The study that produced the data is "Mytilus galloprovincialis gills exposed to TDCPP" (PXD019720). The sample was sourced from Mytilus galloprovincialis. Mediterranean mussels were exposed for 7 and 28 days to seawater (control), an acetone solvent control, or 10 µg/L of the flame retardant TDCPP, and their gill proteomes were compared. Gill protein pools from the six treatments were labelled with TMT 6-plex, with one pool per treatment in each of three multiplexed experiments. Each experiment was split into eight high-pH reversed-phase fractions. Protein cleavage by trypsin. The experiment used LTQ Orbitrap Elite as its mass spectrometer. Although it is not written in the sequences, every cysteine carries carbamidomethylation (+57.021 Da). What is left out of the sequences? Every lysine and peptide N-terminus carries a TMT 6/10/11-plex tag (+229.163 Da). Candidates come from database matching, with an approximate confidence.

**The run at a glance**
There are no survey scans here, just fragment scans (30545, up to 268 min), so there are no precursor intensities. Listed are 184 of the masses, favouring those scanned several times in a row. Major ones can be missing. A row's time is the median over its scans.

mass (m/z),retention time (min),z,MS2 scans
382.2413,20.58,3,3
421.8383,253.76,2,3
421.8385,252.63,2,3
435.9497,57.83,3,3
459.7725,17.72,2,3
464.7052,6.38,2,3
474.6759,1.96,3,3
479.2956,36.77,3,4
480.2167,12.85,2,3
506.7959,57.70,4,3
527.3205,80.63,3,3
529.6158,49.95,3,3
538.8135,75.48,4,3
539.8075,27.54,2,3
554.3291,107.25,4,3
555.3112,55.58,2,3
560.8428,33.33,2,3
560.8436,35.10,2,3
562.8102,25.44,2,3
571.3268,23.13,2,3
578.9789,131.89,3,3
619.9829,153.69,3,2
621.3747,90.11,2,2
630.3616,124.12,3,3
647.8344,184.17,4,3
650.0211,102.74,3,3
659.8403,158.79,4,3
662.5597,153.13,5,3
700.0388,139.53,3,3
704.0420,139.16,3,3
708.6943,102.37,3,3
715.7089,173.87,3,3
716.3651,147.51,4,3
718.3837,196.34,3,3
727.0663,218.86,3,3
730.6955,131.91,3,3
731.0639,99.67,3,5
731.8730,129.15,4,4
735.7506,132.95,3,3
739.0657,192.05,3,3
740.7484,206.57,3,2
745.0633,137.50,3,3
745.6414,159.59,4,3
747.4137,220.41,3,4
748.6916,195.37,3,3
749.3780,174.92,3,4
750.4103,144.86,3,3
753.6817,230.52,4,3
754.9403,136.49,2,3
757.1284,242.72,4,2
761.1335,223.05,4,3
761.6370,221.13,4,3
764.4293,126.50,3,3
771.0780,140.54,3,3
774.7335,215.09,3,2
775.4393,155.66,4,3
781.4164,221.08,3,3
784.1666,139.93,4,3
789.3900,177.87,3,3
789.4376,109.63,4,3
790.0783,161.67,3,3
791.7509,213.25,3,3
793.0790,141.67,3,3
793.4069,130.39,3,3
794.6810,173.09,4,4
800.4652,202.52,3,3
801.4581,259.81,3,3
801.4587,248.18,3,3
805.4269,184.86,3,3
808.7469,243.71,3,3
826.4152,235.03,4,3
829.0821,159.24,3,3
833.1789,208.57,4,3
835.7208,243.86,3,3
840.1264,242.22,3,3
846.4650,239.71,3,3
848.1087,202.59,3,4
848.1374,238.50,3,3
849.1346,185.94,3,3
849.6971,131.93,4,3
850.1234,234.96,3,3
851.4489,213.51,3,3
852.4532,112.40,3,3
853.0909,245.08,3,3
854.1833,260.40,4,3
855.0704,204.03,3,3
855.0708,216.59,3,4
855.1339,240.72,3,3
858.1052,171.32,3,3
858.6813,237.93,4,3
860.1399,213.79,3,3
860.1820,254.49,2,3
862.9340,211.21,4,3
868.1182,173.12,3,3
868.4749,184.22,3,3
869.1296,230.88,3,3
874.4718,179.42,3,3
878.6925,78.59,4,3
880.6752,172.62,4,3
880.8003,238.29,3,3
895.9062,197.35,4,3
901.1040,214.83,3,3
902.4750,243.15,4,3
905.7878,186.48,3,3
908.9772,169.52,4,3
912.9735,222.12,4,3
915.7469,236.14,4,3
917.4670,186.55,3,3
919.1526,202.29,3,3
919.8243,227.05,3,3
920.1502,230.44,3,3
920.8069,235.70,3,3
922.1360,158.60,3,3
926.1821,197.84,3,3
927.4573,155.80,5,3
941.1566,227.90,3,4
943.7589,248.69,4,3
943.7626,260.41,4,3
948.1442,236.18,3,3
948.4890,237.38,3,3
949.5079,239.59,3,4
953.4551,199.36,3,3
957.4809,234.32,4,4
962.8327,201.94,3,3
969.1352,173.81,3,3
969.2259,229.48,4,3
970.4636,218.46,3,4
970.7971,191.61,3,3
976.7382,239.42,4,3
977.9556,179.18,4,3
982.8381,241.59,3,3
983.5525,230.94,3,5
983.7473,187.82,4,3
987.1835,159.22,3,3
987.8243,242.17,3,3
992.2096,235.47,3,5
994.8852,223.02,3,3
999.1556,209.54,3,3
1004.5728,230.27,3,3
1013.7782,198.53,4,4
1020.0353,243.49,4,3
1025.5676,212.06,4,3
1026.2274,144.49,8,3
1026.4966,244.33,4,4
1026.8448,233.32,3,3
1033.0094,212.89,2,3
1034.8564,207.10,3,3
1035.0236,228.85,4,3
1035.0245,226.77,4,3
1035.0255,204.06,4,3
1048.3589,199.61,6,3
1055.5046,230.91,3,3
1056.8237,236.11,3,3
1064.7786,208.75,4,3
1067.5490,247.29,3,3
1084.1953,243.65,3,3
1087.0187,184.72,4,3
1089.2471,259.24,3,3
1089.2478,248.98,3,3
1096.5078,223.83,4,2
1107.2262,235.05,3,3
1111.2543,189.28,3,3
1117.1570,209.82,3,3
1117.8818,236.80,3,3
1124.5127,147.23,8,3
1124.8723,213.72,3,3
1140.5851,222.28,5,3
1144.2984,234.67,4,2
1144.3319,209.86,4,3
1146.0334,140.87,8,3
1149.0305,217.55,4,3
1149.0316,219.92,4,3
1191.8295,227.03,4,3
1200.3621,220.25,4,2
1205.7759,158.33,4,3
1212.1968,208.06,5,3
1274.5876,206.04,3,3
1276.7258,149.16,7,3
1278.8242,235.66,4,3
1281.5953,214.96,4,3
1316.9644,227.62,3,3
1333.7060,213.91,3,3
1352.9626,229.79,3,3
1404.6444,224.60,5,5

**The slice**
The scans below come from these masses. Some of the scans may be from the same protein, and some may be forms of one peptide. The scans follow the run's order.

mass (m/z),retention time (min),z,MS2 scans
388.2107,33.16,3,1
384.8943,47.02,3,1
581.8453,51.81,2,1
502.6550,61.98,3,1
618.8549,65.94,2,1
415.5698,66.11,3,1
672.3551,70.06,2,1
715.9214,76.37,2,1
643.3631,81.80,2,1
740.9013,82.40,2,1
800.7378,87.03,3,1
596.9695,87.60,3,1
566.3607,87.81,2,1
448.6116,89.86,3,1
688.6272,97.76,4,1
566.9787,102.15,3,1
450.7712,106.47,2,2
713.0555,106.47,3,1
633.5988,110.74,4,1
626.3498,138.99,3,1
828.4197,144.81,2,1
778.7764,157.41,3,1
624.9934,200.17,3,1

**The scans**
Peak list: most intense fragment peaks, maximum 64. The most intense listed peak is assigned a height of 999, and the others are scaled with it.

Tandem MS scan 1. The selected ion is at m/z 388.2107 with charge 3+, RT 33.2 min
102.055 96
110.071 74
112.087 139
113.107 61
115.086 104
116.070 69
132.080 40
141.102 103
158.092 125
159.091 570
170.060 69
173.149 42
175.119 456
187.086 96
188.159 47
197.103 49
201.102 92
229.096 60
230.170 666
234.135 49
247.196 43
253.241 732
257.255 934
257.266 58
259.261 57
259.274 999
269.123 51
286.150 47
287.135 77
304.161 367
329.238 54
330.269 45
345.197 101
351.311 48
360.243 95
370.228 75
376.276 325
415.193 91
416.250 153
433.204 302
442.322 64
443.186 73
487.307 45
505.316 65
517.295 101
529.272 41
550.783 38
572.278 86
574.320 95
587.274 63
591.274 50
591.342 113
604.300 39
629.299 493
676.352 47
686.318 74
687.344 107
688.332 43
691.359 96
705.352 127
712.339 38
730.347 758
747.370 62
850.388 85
Interpreted peaks:
* 102.055 = imm(E)
* 112.087 = imm(R-NH3)
* 158.092 = y1-NH3
* 159.091 = imm(W)
* 175.119 = y1
* 230.170 = tag ion
* 286.150 = y2-H2O
* 287.135 = y2-NH3
* 304.161 = y2
* 415.193 = y3-H2O
* 416.250 = b1
* 433.204 = y3
* 517.295 = b2
* 572.278 = y4-NH3
* 574.320 = b3
* 629.299 = y5-NH3
* 730.347 = y6-NH3
* 747.370 = y6
Candidate: WTGREER
Match probability: 90%
Protein: RETREG1-3/ARL6IP-like N-terminal reticulon-homology domain-containing protein (MGAL_10B037416, A0A8B6GE75)

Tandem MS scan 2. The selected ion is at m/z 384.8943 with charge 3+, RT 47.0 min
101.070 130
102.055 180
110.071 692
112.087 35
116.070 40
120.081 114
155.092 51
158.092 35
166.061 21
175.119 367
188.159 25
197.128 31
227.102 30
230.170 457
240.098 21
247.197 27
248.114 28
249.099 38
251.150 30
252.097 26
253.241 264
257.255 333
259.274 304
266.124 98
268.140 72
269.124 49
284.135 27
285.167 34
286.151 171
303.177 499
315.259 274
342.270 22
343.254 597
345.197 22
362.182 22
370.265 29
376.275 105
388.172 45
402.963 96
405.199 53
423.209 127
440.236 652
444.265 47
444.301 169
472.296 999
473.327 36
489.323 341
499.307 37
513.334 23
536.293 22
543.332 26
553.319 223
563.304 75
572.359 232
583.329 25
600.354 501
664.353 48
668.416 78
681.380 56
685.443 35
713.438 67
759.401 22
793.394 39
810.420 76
Interpreted peaks:
* 101.070 = imm(Q)
* 102.055 = imm(E)
* 110.071 = imm(H)
* 112.087 = imm(R-NH3)
* 158.092 = y1-NH3
* 175.119 = y1
* 230.170 = tag ion
* 251.150 = int. LH
* 266.124 = int. HQ
* 285.167 = y2-H2O
* 286.151 = y2-NH3
* 303.177 = y2
* 315.259 = a1
* 343.254 = b1
* 423.209 = y3-NH3
* 440.236 = y3
* 444.301 = a2
* 472.296 = b2
* 536.293 = y4-NH3
* 553.319 = y4
* 572.359 = a3
* 583.329 = b3-NH3
* 600.354 = b3
* 664.353 = y5-NH3
* 681.380 = y5
* 685.443 = a4
* 713.438 = b4
* 793.394 = y6-NH3
* 810.420 = y6
Candidate: LEQLHQR
Match probability: 99%
Protein: Spectrin beta (MGAL_10B018928, A0A8B6F9T9)

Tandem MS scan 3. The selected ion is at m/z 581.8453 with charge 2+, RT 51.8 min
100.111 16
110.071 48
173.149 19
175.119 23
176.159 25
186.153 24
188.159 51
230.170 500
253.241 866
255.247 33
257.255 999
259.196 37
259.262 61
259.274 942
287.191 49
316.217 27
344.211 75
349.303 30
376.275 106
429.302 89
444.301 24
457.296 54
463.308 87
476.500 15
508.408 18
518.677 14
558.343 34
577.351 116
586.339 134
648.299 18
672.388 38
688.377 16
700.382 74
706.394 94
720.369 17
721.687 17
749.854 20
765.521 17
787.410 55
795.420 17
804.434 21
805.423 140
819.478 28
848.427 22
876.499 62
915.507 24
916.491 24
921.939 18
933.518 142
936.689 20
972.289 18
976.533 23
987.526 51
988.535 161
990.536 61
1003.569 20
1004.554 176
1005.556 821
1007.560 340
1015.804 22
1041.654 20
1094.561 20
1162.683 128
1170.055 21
Interpreted peaks:
* 230.170 = tag ion
* 259.196 = a1
* 287.191 = b1
* 316.217 = a2
* 344.211 = b2
* 376.275 = y1
* 429.302 = a3
* 457.296 = b3
* 463.308 = y2
* 558.343 = a4
* 577.351 = y3
* 586.339 = b4
* 672.388 = a5
* 688.377 = y4-H2O
* 700.382 = b5
* 706.394 = y4
* 787.410 = b6
* 819.478 = y5
* 876.499 = y6
* 1162.683 = prec
Candidate: GGLENSK
Match probability: 99%
Protein: cystathionine gamma-lyase (AM593_02859, A0A3L5TR45)

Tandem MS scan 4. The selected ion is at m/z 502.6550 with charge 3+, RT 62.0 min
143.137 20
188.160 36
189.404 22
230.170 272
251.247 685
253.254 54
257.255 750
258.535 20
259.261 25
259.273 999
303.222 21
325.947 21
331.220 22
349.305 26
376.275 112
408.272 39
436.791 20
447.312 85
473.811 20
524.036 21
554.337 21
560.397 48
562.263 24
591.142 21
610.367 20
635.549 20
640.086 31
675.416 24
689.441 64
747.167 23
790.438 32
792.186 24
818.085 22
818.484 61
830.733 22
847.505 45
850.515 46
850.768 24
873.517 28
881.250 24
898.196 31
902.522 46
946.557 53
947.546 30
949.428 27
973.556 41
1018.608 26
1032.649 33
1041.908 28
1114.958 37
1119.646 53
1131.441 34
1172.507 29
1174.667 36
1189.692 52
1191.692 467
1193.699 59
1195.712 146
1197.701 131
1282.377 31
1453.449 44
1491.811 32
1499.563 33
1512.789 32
Interpreted peaks:
* 230.170 = tag ion
* 303.222 = a1
* 331.220 = b1
* 376.275 = y1
* 447.312 = y2
* 560.397 = y3
* 689.441 = y4
* 818.484 = y5
* 946.557 = b4
Candidate: TKEEIAK
Match probability: 90%
Protein: VWFA domain-containing protein (MGAL_10B003084, A0A8B6ELM7)

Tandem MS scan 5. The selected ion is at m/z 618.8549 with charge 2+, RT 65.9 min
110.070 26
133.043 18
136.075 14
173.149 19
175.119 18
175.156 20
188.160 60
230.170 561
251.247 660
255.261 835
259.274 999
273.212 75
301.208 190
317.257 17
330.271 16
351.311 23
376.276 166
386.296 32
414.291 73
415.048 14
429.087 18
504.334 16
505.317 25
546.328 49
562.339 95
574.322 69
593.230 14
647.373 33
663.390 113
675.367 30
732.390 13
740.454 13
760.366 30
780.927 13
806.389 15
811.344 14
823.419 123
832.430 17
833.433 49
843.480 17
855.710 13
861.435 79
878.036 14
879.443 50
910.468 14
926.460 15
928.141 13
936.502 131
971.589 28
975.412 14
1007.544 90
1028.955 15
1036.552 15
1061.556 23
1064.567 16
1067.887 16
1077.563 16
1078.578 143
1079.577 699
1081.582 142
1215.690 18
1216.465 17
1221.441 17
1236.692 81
Interpreted peaks:
* 133.043 = imm(C(cam))
* 230.170 = tag ion
* 273.212 = a1
* 301.208 = b1
* 376.276 = y1
* 386.296 = a2
* 414.291 = b2
* 505.317 = y2
* 546.328 = a3
* 562.339 = y3
* 574.322 = b3
* 647.373 = a4
* 663.390 = y4
* 675.367 = b4
* 732.390 = b5
* 806.389 = y5-NH3
* 823.419 = y5
* 861.435 = b6
* 936.502 = y6
Candidate: ALCTGEK
Match probability: 99%
Protein: Peptidyl-prolyl cis-trans isomerase (MGAL_10B026660, A0A8B6BIH5)

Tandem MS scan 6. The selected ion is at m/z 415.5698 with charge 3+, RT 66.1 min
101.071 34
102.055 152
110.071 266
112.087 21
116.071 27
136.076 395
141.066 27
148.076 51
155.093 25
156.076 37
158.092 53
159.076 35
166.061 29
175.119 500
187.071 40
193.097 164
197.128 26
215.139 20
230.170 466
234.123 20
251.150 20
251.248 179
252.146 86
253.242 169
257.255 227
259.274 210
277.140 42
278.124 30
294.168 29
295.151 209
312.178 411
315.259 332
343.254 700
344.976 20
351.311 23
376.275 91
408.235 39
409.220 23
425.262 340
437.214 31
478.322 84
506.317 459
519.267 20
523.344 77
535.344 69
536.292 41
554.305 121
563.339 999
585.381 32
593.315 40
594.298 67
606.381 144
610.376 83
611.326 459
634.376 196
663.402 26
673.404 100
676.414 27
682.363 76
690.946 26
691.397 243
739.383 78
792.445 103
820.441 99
Interpreted peaks:
* 102.055 = imm(E)
* 110.071 = imm(H)
* 112.087 = imm(R-NH3)
* 136.076 = imm(Y)
* 158.092 = y1-NH3
* 159.076 = int. GE-CO
* 175.119 = y1
* 187.071 = int. GE
* 230.170 = tag ion
* 251.150 = int. IH
* 294.168 = y2-H2O
* 295.151 = y2-NH3
* 312.178 = y2
* 315.259 = a1
* 343.254 = b1
* 408.235 = y3-NH3
* 425.262 = y3
* 437.214 = int. GEIH
* 478.322 = a2
* 506.317 = b2
* 535.344 = a3
* 536.292 = y4-H2O
* 554.305 = y4
* 563.339 = b3
* 593.315 = y5-H2O
* 594.298 = y5-NH3
* 606.381 = a4
* 611.326 = y5
* 634.376 = b4
* 663.402 = a5
* 682.363 = y6
* 691.397 = b5
* 739.383 = y7
* 792.445 = a6
* 820.441 = b6
Candidate: LYGAGEIHR
Match probability: 99%
Protein: Spectrin beta (MGAL_10B018928, A0A8B6F9T9)

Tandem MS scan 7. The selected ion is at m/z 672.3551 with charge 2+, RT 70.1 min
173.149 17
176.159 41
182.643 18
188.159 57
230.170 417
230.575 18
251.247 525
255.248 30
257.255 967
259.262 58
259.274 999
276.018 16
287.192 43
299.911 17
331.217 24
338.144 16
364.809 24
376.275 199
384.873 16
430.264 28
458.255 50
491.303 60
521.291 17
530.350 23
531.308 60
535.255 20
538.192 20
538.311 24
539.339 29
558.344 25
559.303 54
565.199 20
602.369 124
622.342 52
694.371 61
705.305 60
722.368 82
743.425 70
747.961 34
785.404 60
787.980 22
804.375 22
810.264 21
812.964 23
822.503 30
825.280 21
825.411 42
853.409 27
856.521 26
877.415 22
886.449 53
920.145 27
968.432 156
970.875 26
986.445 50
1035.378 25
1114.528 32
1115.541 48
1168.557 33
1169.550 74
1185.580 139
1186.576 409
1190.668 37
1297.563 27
Interpreted peaks:
* 230.170 = tag ion
* 287.192 = b1
* 376.275 = y1
* 430.264 = a3
* 458.255 = b3
* 491.303 = y2
* 531.308 = a4
* 559.303 = b4
* 622.342 = y3
* 694.371 = a5
* 722.368 = b5
* 785.404 = y4
* 825.411 = a6
* 853.409 = b6
* 886.449 = y5
* 968.432 = b7
Candidate: GGNTYMDK
Match probability: 90%
Protein: VWFA domain-containing protein (MGAL_10B003084, A0A8B6ELM7)

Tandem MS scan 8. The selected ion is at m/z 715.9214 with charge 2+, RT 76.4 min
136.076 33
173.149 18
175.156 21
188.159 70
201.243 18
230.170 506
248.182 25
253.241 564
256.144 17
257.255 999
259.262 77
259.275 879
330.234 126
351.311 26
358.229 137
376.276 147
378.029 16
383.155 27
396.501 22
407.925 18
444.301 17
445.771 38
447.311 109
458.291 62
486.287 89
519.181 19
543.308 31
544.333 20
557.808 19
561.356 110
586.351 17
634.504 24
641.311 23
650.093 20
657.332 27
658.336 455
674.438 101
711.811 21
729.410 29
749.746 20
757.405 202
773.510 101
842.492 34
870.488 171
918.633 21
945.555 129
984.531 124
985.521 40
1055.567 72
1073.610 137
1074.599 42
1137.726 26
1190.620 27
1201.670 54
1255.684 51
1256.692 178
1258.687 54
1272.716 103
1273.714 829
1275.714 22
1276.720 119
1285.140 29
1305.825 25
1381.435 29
Interpreted peaks:
* 230.170 = tag ion
* 330.234 = a1
* 358.229 = b1
* 376.276 = y1
* 447.311 = y2
* 458.291 = a2
* 486.287 = b2
* 543.308 = b3
* 544.333 = y3-NH3
* 561.356 = y3
* 641.311 = b4-NH3
* 658.336 = b4
* 674.438 = y4
* 729.410 = a5
* 757.405 = b5
* 773.510 = y5
* 842.492 = a6
* 870.488 = b6
* 945.555 = y7
* 984.531 = b7
* 1055.567 = b8
* 1073.610 = y8
Candidate: QQGDVLNAK
Match probability: 99%
Protein: Spectrin beta (MGAL_10B018928, A0A8B6F9T9)

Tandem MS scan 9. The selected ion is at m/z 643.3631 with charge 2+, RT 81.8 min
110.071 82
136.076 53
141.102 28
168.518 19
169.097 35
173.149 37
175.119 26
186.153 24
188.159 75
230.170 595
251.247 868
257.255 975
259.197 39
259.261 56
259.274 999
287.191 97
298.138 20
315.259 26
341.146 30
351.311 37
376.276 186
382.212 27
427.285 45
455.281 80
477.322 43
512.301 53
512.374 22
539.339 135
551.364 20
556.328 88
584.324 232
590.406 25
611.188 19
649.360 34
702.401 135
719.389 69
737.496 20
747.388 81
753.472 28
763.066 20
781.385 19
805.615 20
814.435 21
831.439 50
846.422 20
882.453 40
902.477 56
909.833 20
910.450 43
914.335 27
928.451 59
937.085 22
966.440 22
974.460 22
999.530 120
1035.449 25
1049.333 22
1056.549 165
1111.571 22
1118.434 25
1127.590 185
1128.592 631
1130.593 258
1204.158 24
Interpreted peaks:
* 136.076 = imm(Y)
* 230.170 = tag ion
* 259.197 = a1
* 287.191 = b1
* 376.276 = y1
* 427.285 = a3
* 455.281 = b3
* 539.339 = y2
* 556.328 = a4
* 584.324 = b4
* 702.401 = y3
* 719.389 = a5
* 747.388 = b5
* 831.439 = y4
* 882.453 = a6
* 902.477 = y5
* 910.450 = b6
* 999.530 = y6
Candidate: GPAEYYK
Match probability: 99%
Protein: alpha-L-fucosidase (MGAL_10B020614, A0A8B6BNN3)

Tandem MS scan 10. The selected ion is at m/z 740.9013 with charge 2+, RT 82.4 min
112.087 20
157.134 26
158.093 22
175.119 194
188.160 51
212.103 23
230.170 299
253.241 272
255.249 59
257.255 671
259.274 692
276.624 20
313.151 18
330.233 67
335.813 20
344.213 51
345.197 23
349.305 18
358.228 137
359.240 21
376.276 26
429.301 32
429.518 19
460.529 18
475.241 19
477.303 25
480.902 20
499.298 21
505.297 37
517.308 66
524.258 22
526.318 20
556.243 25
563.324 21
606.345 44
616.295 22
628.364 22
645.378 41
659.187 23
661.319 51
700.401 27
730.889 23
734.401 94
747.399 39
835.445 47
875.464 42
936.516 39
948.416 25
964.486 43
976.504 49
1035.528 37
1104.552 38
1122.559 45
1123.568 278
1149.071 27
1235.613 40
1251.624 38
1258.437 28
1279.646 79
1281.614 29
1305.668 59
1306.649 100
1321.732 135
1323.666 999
Interpreted peaks:
* 112.087 = imm(R-NH3)
* 158.093 = y1-NH3
* 175.119 = y1
* 230.170 = tag ion
* 330.233 = a1
* 358.228 = b1
* 359.240 = y3
* 477.303 = a2
* 499.298 = y5-H2O
* 505.297 = b2
* 517.308 = y5
* 606.345 = b3
* 734.401 = b4
* 747.399 = y7
* 835.445 = b5
* 875.464 = y8
* 964.486 = b6
* 976.504 = y9
* 1035.528 = b7
* 1104.552 = b8-H2O
* 1122.559 = b8
* 1123.568 = y10
Candidate: QFTQTEASAIR
Match probability: 99%
Protein: VWFA domain-containing protein (MGAL_10B003084, A0A8B6ELM7)

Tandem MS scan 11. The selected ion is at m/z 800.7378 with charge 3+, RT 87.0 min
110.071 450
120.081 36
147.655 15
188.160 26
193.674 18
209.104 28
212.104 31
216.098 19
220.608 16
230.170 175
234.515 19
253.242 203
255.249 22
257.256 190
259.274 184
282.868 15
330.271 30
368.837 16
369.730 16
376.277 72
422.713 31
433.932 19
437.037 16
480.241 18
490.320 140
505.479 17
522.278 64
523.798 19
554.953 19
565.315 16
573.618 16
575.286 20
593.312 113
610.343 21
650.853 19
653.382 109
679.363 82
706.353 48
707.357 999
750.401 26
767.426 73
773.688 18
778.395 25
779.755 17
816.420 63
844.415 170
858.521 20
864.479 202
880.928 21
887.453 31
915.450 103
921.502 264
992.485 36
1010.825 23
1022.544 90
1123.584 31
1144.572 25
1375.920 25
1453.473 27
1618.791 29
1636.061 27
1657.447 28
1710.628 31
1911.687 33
Interpreted peaks:
* 110.071 = imm(H)
* 120.081 = imm(F)
* 209.104 = int. HA
* 212.104 = int. PN
* 216.098 = int. TN
* 230.170 = tag ion
* 376.277 = y1
* 422.713 = b5++
* 490.320 = y2
* 522.278 = b2
* 565.315 = a3
* 593.312 = b3
* 653.382 = y3
* 679.363 = a4
* 707.357 = b4
* 750.401 = y4-NH3
* 767.426 = y4
* 816.420 = a5
* 844.415 = b5
* 864.479 = y5
* 887.453 = a6
* 915.450 = b6
* 921.502 = y6
* 1022.544 = y7
* 1123.584 = y8
Candidate: YEANHAFTNTTGPNYNK
Match probability: 99%
Protein: Dienelactone hydrolase domain-containing protein (MGAL_10B081397, A0A8B6H4D2)

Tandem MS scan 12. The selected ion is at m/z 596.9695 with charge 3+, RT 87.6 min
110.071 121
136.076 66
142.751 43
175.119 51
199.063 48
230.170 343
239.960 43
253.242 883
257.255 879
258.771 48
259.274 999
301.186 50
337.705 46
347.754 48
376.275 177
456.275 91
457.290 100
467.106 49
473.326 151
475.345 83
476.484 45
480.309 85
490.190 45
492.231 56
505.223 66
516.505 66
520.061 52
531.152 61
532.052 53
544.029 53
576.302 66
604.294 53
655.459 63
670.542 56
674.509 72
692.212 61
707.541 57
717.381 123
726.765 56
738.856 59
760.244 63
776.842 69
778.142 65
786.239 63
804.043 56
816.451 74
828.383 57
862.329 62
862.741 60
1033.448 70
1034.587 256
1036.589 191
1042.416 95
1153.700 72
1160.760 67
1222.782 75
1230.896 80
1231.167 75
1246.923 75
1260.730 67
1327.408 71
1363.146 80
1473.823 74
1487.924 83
Interpreted peaks: none made
Candidate: no reliable match

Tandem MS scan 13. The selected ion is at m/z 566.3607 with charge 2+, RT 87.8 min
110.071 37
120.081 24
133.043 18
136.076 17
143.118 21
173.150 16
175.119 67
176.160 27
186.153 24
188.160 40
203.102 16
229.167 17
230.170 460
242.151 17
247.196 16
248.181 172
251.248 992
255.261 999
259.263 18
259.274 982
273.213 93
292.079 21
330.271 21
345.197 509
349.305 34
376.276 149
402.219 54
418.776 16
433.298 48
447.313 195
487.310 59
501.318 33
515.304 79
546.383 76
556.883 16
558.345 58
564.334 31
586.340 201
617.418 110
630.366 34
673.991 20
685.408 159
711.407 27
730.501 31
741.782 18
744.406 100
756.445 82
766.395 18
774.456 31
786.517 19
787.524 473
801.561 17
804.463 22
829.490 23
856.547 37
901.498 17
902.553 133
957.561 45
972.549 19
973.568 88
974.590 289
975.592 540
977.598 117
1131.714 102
Interpreted peaks:
* 230.170 = tag ion
* 242.151 = int. GLA
* 345.197 = b1
* 376.276 = y1
* 402.219 = b2
* 447.313 = y2
* 487.310 = a3
* 515.304 = b3
* 546.383 = y3
* 558.345 = a4
* 586.340 = b4
* 617.418 = y4
* 685.408 = b5
* 730.501 = y5
* 756.445 = b6
* 787.524 = y6
* 1131.714 = prec
Candidate: N[+0.9840]GLAVAK
Match probability: 99%
Protein: cystathionine gamma-lyase (AM593_02859, A0A3L5TR45)

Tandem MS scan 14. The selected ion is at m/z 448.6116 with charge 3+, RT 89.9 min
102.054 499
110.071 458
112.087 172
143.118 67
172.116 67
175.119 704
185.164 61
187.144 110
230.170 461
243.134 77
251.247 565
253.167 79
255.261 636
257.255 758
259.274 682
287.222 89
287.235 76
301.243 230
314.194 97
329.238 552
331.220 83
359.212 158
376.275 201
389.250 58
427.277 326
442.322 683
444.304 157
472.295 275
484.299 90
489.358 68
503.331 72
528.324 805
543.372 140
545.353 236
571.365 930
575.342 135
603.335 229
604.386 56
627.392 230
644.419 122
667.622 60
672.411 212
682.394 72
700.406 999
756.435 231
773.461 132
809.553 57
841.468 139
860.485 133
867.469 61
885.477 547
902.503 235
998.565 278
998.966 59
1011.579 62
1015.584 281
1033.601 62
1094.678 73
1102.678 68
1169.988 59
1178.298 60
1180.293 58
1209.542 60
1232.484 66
Interpreted peaks:
* 102.054 = imm(E)
* 112.087 = imm(R-NH3)
* 175.119 = y1
* 230.170 = tag ion
* 243.134 = int. IE
* 301.243 = a1
* 314.194 = y2-NH3
* 329.238 = b1
* 331.220 = y2
* 427.277 = y3-NH3
* 442.322 = b2
* 444.304 = y3
* 528.324 = y4-NH3
* 543.372 = a3
* 545.353 = y4
* 571.365 = b3
* 627.392 = y5-NH3
* 644.419 = y5
* 672.411 = prec++
* 682.394 = b4-H2O
* 700.406 = b4
* 756.435 = y6-NH3
* 773.461 = y6
* 885.477 = y7-NH3
* 902.503 = y7
* 998.565 = y8-NH3
* 1015.584 = y8
Candidate: VIEEVTLRR
Match probability: 99%
Protein: Spectrin beta (MGAL_10B018928, A0A8B6F9T9)

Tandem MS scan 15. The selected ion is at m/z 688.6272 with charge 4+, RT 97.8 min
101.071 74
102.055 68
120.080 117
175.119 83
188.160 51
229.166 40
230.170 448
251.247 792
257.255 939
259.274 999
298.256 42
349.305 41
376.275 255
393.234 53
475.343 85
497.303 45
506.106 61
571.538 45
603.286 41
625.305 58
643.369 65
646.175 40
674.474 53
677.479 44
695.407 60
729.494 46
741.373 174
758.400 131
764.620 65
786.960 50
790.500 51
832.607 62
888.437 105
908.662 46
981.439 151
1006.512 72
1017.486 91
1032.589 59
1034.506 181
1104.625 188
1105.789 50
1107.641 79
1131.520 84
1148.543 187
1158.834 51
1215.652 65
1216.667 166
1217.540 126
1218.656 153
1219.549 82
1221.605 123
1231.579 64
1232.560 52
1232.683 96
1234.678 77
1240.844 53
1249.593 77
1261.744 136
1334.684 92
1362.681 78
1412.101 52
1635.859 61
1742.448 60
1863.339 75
Interpreted peaks:
* 101.071 = imm(Q)
* 102.055 = imm(E)
* 120.080 = imm(F)
* 230.170 = tag ion
* 376.275 = y1
* 475.343 = y2
* 497.303 = b2-NH3
* 625.305 = b8++
* 643.369 = b3
* 695.407 = y8++
* 741.373 = b4-NH3
* 758.400 = b4
* 832.607 = y3
* 888.437 = b5-NH3
* 1006.512 = a6
* 1017.486 = b6-NH3
* 1034.506 = b6
* 1131.520 = b7-NH3
* 1148.543 = b7
* 1221.605 = a8
* 1231.579 = b8-H2O
* 1232.560 = b8-NH3
* 1249.593 = b8
* 1261.744 = y7
* 1334.684 = a9
* 1362.681 = b9
Candidate: RQEDFENTLQAQDDKVK
Match probability: 99%
Protein: Spectrin beta (MGAL_10B018928, A0A8B6F9T9)

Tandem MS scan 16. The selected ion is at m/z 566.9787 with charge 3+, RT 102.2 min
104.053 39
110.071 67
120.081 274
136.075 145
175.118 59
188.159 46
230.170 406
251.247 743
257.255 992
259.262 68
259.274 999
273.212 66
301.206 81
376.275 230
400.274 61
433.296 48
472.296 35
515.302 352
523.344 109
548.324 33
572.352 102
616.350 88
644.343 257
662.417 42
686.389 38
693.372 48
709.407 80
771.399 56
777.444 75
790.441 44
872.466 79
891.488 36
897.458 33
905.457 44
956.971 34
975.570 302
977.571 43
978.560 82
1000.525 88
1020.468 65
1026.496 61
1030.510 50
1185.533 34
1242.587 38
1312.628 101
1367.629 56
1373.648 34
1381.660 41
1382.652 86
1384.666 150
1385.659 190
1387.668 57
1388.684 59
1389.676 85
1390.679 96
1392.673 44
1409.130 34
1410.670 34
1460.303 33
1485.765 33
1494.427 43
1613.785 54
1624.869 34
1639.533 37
Interpreted peaks:
* 120.081 = imm(F)
* 230.170 = tag ion
* 273.212 = a1
* 301.206 = b1
* 376.275 = y1
* 400.274 = b2
* 515.302 = b3
* 523.344 = y2
* 616.350 = a4
* 644.343 = b4
* 662.417 = y3-NH3
* 777.444 = y4-NH3
* 891.488 = y5-NH3
* 905.457 = b6
Candidate: AVDEFNDRFK
Match probability: 99%
Protein: Spectrin beta (MGAL_10B018928, A0A8B6F9T9)

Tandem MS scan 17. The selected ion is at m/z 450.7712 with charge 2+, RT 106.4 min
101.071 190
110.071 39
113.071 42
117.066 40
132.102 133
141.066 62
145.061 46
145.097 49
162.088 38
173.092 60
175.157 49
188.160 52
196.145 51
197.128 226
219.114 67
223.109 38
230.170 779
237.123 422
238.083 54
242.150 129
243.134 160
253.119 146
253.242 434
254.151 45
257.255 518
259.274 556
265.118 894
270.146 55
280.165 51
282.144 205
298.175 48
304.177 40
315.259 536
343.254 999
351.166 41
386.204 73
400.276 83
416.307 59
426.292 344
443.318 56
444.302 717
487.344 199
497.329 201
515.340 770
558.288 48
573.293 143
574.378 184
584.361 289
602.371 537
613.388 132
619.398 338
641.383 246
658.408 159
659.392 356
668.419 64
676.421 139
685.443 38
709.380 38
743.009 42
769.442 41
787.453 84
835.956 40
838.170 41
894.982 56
Interpreted peaks: none made
Candidate: no peptide assigned

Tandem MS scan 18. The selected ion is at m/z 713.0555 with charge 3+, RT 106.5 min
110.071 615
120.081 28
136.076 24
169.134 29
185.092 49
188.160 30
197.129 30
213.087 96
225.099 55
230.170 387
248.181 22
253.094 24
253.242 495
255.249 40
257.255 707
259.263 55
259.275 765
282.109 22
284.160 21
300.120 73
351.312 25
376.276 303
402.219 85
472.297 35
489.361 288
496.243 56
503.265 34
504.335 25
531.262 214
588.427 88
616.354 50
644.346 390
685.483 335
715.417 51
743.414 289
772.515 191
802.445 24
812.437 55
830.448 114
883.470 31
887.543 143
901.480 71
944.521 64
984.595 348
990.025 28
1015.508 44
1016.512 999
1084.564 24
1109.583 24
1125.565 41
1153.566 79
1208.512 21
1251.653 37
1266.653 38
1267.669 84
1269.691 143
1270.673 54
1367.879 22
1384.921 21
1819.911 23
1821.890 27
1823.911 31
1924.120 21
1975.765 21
Interpreted peaks:
* 110.071 = imm(H)
* 169.134 = int. PV-CO
* 185.092 = int. SP
* 197.129 = int. PV
* 213.087 = int. PD
* 225.099 = int. DH-CO
* 230.170 = tag ion
* 253.094 = int. DH
* 282.109 = int. PDS-H2O
* 284.160 = int. SPV
* 300.120 = int. PDS
* 376.276 = y1
* 402.219 = b2
* 489.361 = y2
* 496.243 = int. PDSPV
* 503.265 = a3
* 531.262 = b3
* 588.427 = y3
* 616.354 = a4
* 644.346 = b4
* 685.483 = y4
* 715.417 = a5
* 743.414 = b5
* 772.515 = y5
* 812.437 = b6-H2O
* 830.448 = b6
* 883.470 = b7-H2O
* 887.543 = y6
* 901.480 = b7
* 984.595 = y7
* 1016.512 = b8
* 1153.566 = b9
Candidate: GDELVSADHPDSPVIK
Match probability: 99%
Protein: Spectrin beta (MGAL_10B018928, A0A8B6F9T9)

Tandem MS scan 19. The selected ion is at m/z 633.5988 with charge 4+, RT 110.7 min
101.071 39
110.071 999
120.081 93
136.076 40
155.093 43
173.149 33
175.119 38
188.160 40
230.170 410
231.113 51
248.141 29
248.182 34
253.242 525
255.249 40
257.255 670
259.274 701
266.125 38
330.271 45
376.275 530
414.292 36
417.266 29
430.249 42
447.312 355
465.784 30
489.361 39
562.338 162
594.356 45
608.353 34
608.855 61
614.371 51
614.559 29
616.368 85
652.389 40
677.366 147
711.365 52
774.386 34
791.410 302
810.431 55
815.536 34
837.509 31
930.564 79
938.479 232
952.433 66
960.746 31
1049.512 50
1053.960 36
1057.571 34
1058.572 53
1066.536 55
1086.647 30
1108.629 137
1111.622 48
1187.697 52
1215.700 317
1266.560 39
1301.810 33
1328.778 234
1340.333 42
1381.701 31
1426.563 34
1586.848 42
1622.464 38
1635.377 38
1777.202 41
Interpreted peaks:
* 101.071 = imm(Q)
* 110.071 = imm(H)
* 120.081 = imm(F)
* 230.170 = tag ion
* 266.125 = int. HQ
* 376.275 = y1
* 447.312 = y2
* 465.784 = b4++
* 562.338 = y3
* 608.353 = b7++
* 677.366 = y4
* 774.386 = y5-NH3
* 791.410 = y5
* 815.536 = b3
* 930.564 = b4
* 938.479 = y6
* 1049.512 = y7-NH3
* 1066.536 = y7
* 1086.647 = b6
* 1187.697 = a7
* 1215.700 = b7
* 1328.778 = b8
Candidate: KLDDVGELHQFNDDAK
Match probability: 99%
Protein: Spectrin beta (MGAL_10B018928, A0A8B6F9T9)

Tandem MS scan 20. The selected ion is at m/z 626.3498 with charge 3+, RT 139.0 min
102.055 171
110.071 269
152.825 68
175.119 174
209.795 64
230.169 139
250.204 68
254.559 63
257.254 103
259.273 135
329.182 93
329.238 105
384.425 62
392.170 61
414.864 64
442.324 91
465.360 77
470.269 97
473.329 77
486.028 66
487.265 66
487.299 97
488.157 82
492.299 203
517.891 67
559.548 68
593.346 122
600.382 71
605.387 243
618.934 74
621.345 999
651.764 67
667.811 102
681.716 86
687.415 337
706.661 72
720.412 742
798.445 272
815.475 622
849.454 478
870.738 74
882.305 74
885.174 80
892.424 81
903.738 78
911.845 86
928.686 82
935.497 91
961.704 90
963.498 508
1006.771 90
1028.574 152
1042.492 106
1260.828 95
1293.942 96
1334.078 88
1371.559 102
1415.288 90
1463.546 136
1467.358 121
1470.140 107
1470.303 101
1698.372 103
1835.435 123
Interpreted peaks:
* 102.055 = imm(E)
* 175.119 = y1
* 230.169 = tag ion
* 329.182 = int. QSL
* 329.238 = b1
* 470.269 = y4-NH3
* 487.299 = y4
* 492.299 = b2
* 593.346 = a3
* 600.382 = y5
* 621.345 = b3
* 687.415 = y6
* 720.412 = b4
* 798.445 = y7-NH3
* 815.475 = y7
* 849.454 = b5
* 935.497 = a6
* 963.498 = b6
* 1028.574 = y9
Candidate: VYEVENVQSLQAIR
Match probability: 99%
Protein: VWFA domain-containing protein (MGAL_10B003084, A0A8B6ELM7)

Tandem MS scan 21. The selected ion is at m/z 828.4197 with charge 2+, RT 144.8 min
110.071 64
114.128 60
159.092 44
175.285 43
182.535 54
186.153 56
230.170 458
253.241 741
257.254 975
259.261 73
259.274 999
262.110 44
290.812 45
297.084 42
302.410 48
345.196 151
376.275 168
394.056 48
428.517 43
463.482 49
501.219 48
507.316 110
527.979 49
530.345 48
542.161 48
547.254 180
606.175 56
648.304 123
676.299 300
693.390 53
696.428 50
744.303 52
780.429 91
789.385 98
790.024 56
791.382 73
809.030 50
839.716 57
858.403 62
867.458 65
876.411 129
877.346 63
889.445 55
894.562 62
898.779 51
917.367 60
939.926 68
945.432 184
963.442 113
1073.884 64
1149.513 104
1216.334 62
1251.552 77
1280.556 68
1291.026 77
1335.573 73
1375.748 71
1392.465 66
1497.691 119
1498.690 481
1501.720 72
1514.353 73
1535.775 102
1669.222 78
Interpreted peaks:
* 159.092 = imm(W)
* 230.170 = tag ion
* 345.196 = b1
* 376.275 = y1
* 507.316 = y2
* 547.254 = b3
* 648.304 = a4
* 676.299 = b4
* 693.390 = y3
* 780.429 = y4
* 789.385 = b5
* 858.403 = b6-H2O
* 867.458 = y5
* 876.411 = b6
* 945.432 = b7-H2O
* 963.442 = b7
* 1149.513 = b8
* 1280.556 = b9
Candidate: DSDELSSWMK
Match probability: 99%
Protein: Spectrin beta (MGAL_10B018928, A0A8B6F9T9)

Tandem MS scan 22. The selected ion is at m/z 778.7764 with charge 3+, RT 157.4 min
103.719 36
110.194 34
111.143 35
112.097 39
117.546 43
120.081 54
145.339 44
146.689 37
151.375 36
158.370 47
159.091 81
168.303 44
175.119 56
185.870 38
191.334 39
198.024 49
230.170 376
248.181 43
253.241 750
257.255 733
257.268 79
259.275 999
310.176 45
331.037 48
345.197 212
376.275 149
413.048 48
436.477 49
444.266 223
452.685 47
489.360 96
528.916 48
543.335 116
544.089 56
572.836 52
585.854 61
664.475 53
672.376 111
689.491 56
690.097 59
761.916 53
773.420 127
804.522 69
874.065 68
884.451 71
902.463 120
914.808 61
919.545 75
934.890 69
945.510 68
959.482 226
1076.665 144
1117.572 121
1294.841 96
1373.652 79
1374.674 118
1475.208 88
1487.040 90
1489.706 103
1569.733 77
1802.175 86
Interpreted peaks:
* 159.091 = imm(W)
* 230.170 = tag ion
* 345.197 = b1
* 376.275 = y1
* 444.266 = b2
* 489.360 = y2
* 543.335 = b3
* 672.376 = b4
* 773.420 = b5
* 884.451 = b6-H2O
* 902.463 = b6
* 959.482 = b7
* 1076.665 = y5
Candidate: DVVETEGWIDDKLK
Match probability: 99%
Protein: Spectrin beta (MGAL_10B018928, A0A8B6F9T9)

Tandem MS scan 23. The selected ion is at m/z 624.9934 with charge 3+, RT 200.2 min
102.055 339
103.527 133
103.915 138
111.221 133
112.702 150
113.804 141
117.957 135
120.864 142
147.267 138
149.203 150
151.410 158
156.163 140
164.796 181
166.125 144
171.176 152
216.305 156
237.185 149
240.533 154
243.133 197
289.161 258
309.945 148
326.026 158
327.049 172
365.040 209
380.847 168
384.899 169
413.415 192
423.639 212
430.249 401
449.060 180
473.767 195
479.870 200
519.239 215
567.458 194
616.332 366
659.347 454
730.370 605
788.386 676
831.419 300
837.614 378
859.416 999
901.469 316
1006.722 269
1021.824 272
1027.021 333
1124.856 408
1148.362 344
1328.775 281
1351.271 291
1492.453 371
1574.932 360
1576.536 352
Interpreted peaks:
* 102.055 = imm(E)
* 289.161 = y2
* 430.249 = b2
* 616.332 = b3
* 659.347 = y5
* 730.370 = b4
* 788.386 = y6
* 831.419 = a5
* 859.416 = b5
* 901.469 = y7
Candidate: EAWNELLEQIENR
Match probability: 99%
Protein: Spectrin beta (MGAL_10B018928, A0A8B6F9T9)

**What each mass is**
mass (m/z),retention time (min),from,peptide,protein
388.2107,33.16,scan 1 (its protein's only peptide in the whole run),WTGREER,RETREG1-3/ARL6IP-like N-terminal reticulon-homology domain-containing protein (A0A8B6GE75) (rests on one peptide)
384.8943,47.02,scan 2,LEQLHQR,Spectrin beta (A0A8B6F9T9)
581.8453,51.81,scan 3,GGLENSK,cystathionine gamma-lyase (A0A3L5TR45)
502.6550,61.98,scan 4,TKEEIAK,VWFA domain-containing protein (A0A8B6ELM7)
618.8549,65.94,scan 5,ALCTGEK,Peptidyl-prolyl cis-trans isomerase (A0A8B6BIH5)
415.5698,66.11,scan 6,LYGAGEIHR,Spectrin beta (A0A8B6F9T9)
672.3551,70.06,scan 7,GGNTYMDK,VWFA domain-containing protein (A0A8B6ELM7)
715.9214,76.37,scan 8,QQGDVLNAK,Spectrin beta (A0A8B6F9T9)
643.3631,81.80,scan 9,GPAEYYK,alpha-L-fucosidase (A0A8B6BNN3)
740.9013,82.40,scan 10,QFTQTEASAIR,VWFA domain-containing protein (A0A8B6ELM7)
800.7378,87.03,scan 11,YEANHAFTNTTGPNYNK,Dienelactone hydrolase domain-containing protein (A0A8B6H4D2)
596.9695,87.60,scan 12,unlabelled,-
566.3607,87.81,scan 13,N[+0.9840]GLAVAK,cystathionine gamma-lyase (A0A3L5TR45)
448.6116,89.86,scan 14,VIEEVTLRR,Spectrin beta (A0A8B6F9T9)
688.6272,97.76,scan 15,RQEDFENTLQAQDDKVK,Spectrin beta (A0A8B6F9T9)
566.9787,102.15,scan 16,AVDEFNDRFK,Spectrin beta (A0A8B6F9T9)
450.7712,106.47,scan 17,unlabelled,-
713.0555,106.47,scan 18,GDELVSADHPDSPVIK,Spectrin beta (A0A8B6F9T9)
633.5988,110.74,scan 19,KLDDVGELHQFNDDAK,Spectrin beta (A0A8B6F9T9)
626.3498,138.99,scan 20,VYEVENVQSLQAIR,VWFA domain-containing protein (A0A8B6ELM7)
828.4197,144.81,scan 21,DSDELSSWMK,Spectrin beta (A0A8B6F9T9)
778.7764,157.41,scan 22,DVVETEGWIDDKLK,Spectrin beta (A0A8B6F9T9)
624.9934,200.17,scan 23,EAWNELLEQIENR,Spectrin beta (A0A8B6F9T9)

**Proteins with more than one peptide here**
- Scans 2, 6, 8, 14, 15, 16, 18, 19, 21, 22 and 23: 11 peptides of Spectrin beta (MGAL_10B018928, A0A8B6F9T9). These scans cover residues 437-443, 1159-1174, 1310-1326, 1383-1392, 1437-1452, 1560-1569, 1884-1896, 1900-1908, 2196-2204, 2230-2243 and 2285-2293 of its 2377 residues.
- Scans 3 and 13: 2 peptides of cystathionine gamma-lyase (AM593_02859, A0A3L5TR45). These scans cover residues 207-213 and 255-261 of its 335 residues.
- Scans 4, 7, 10 and 20: 4 peptides of VWFA domain-containing protein (MGAL_10B003084, A0A8B6ELM7). These scans cover residues 137-147, 290-296, 308-315 and 391-404 of its 599 residues.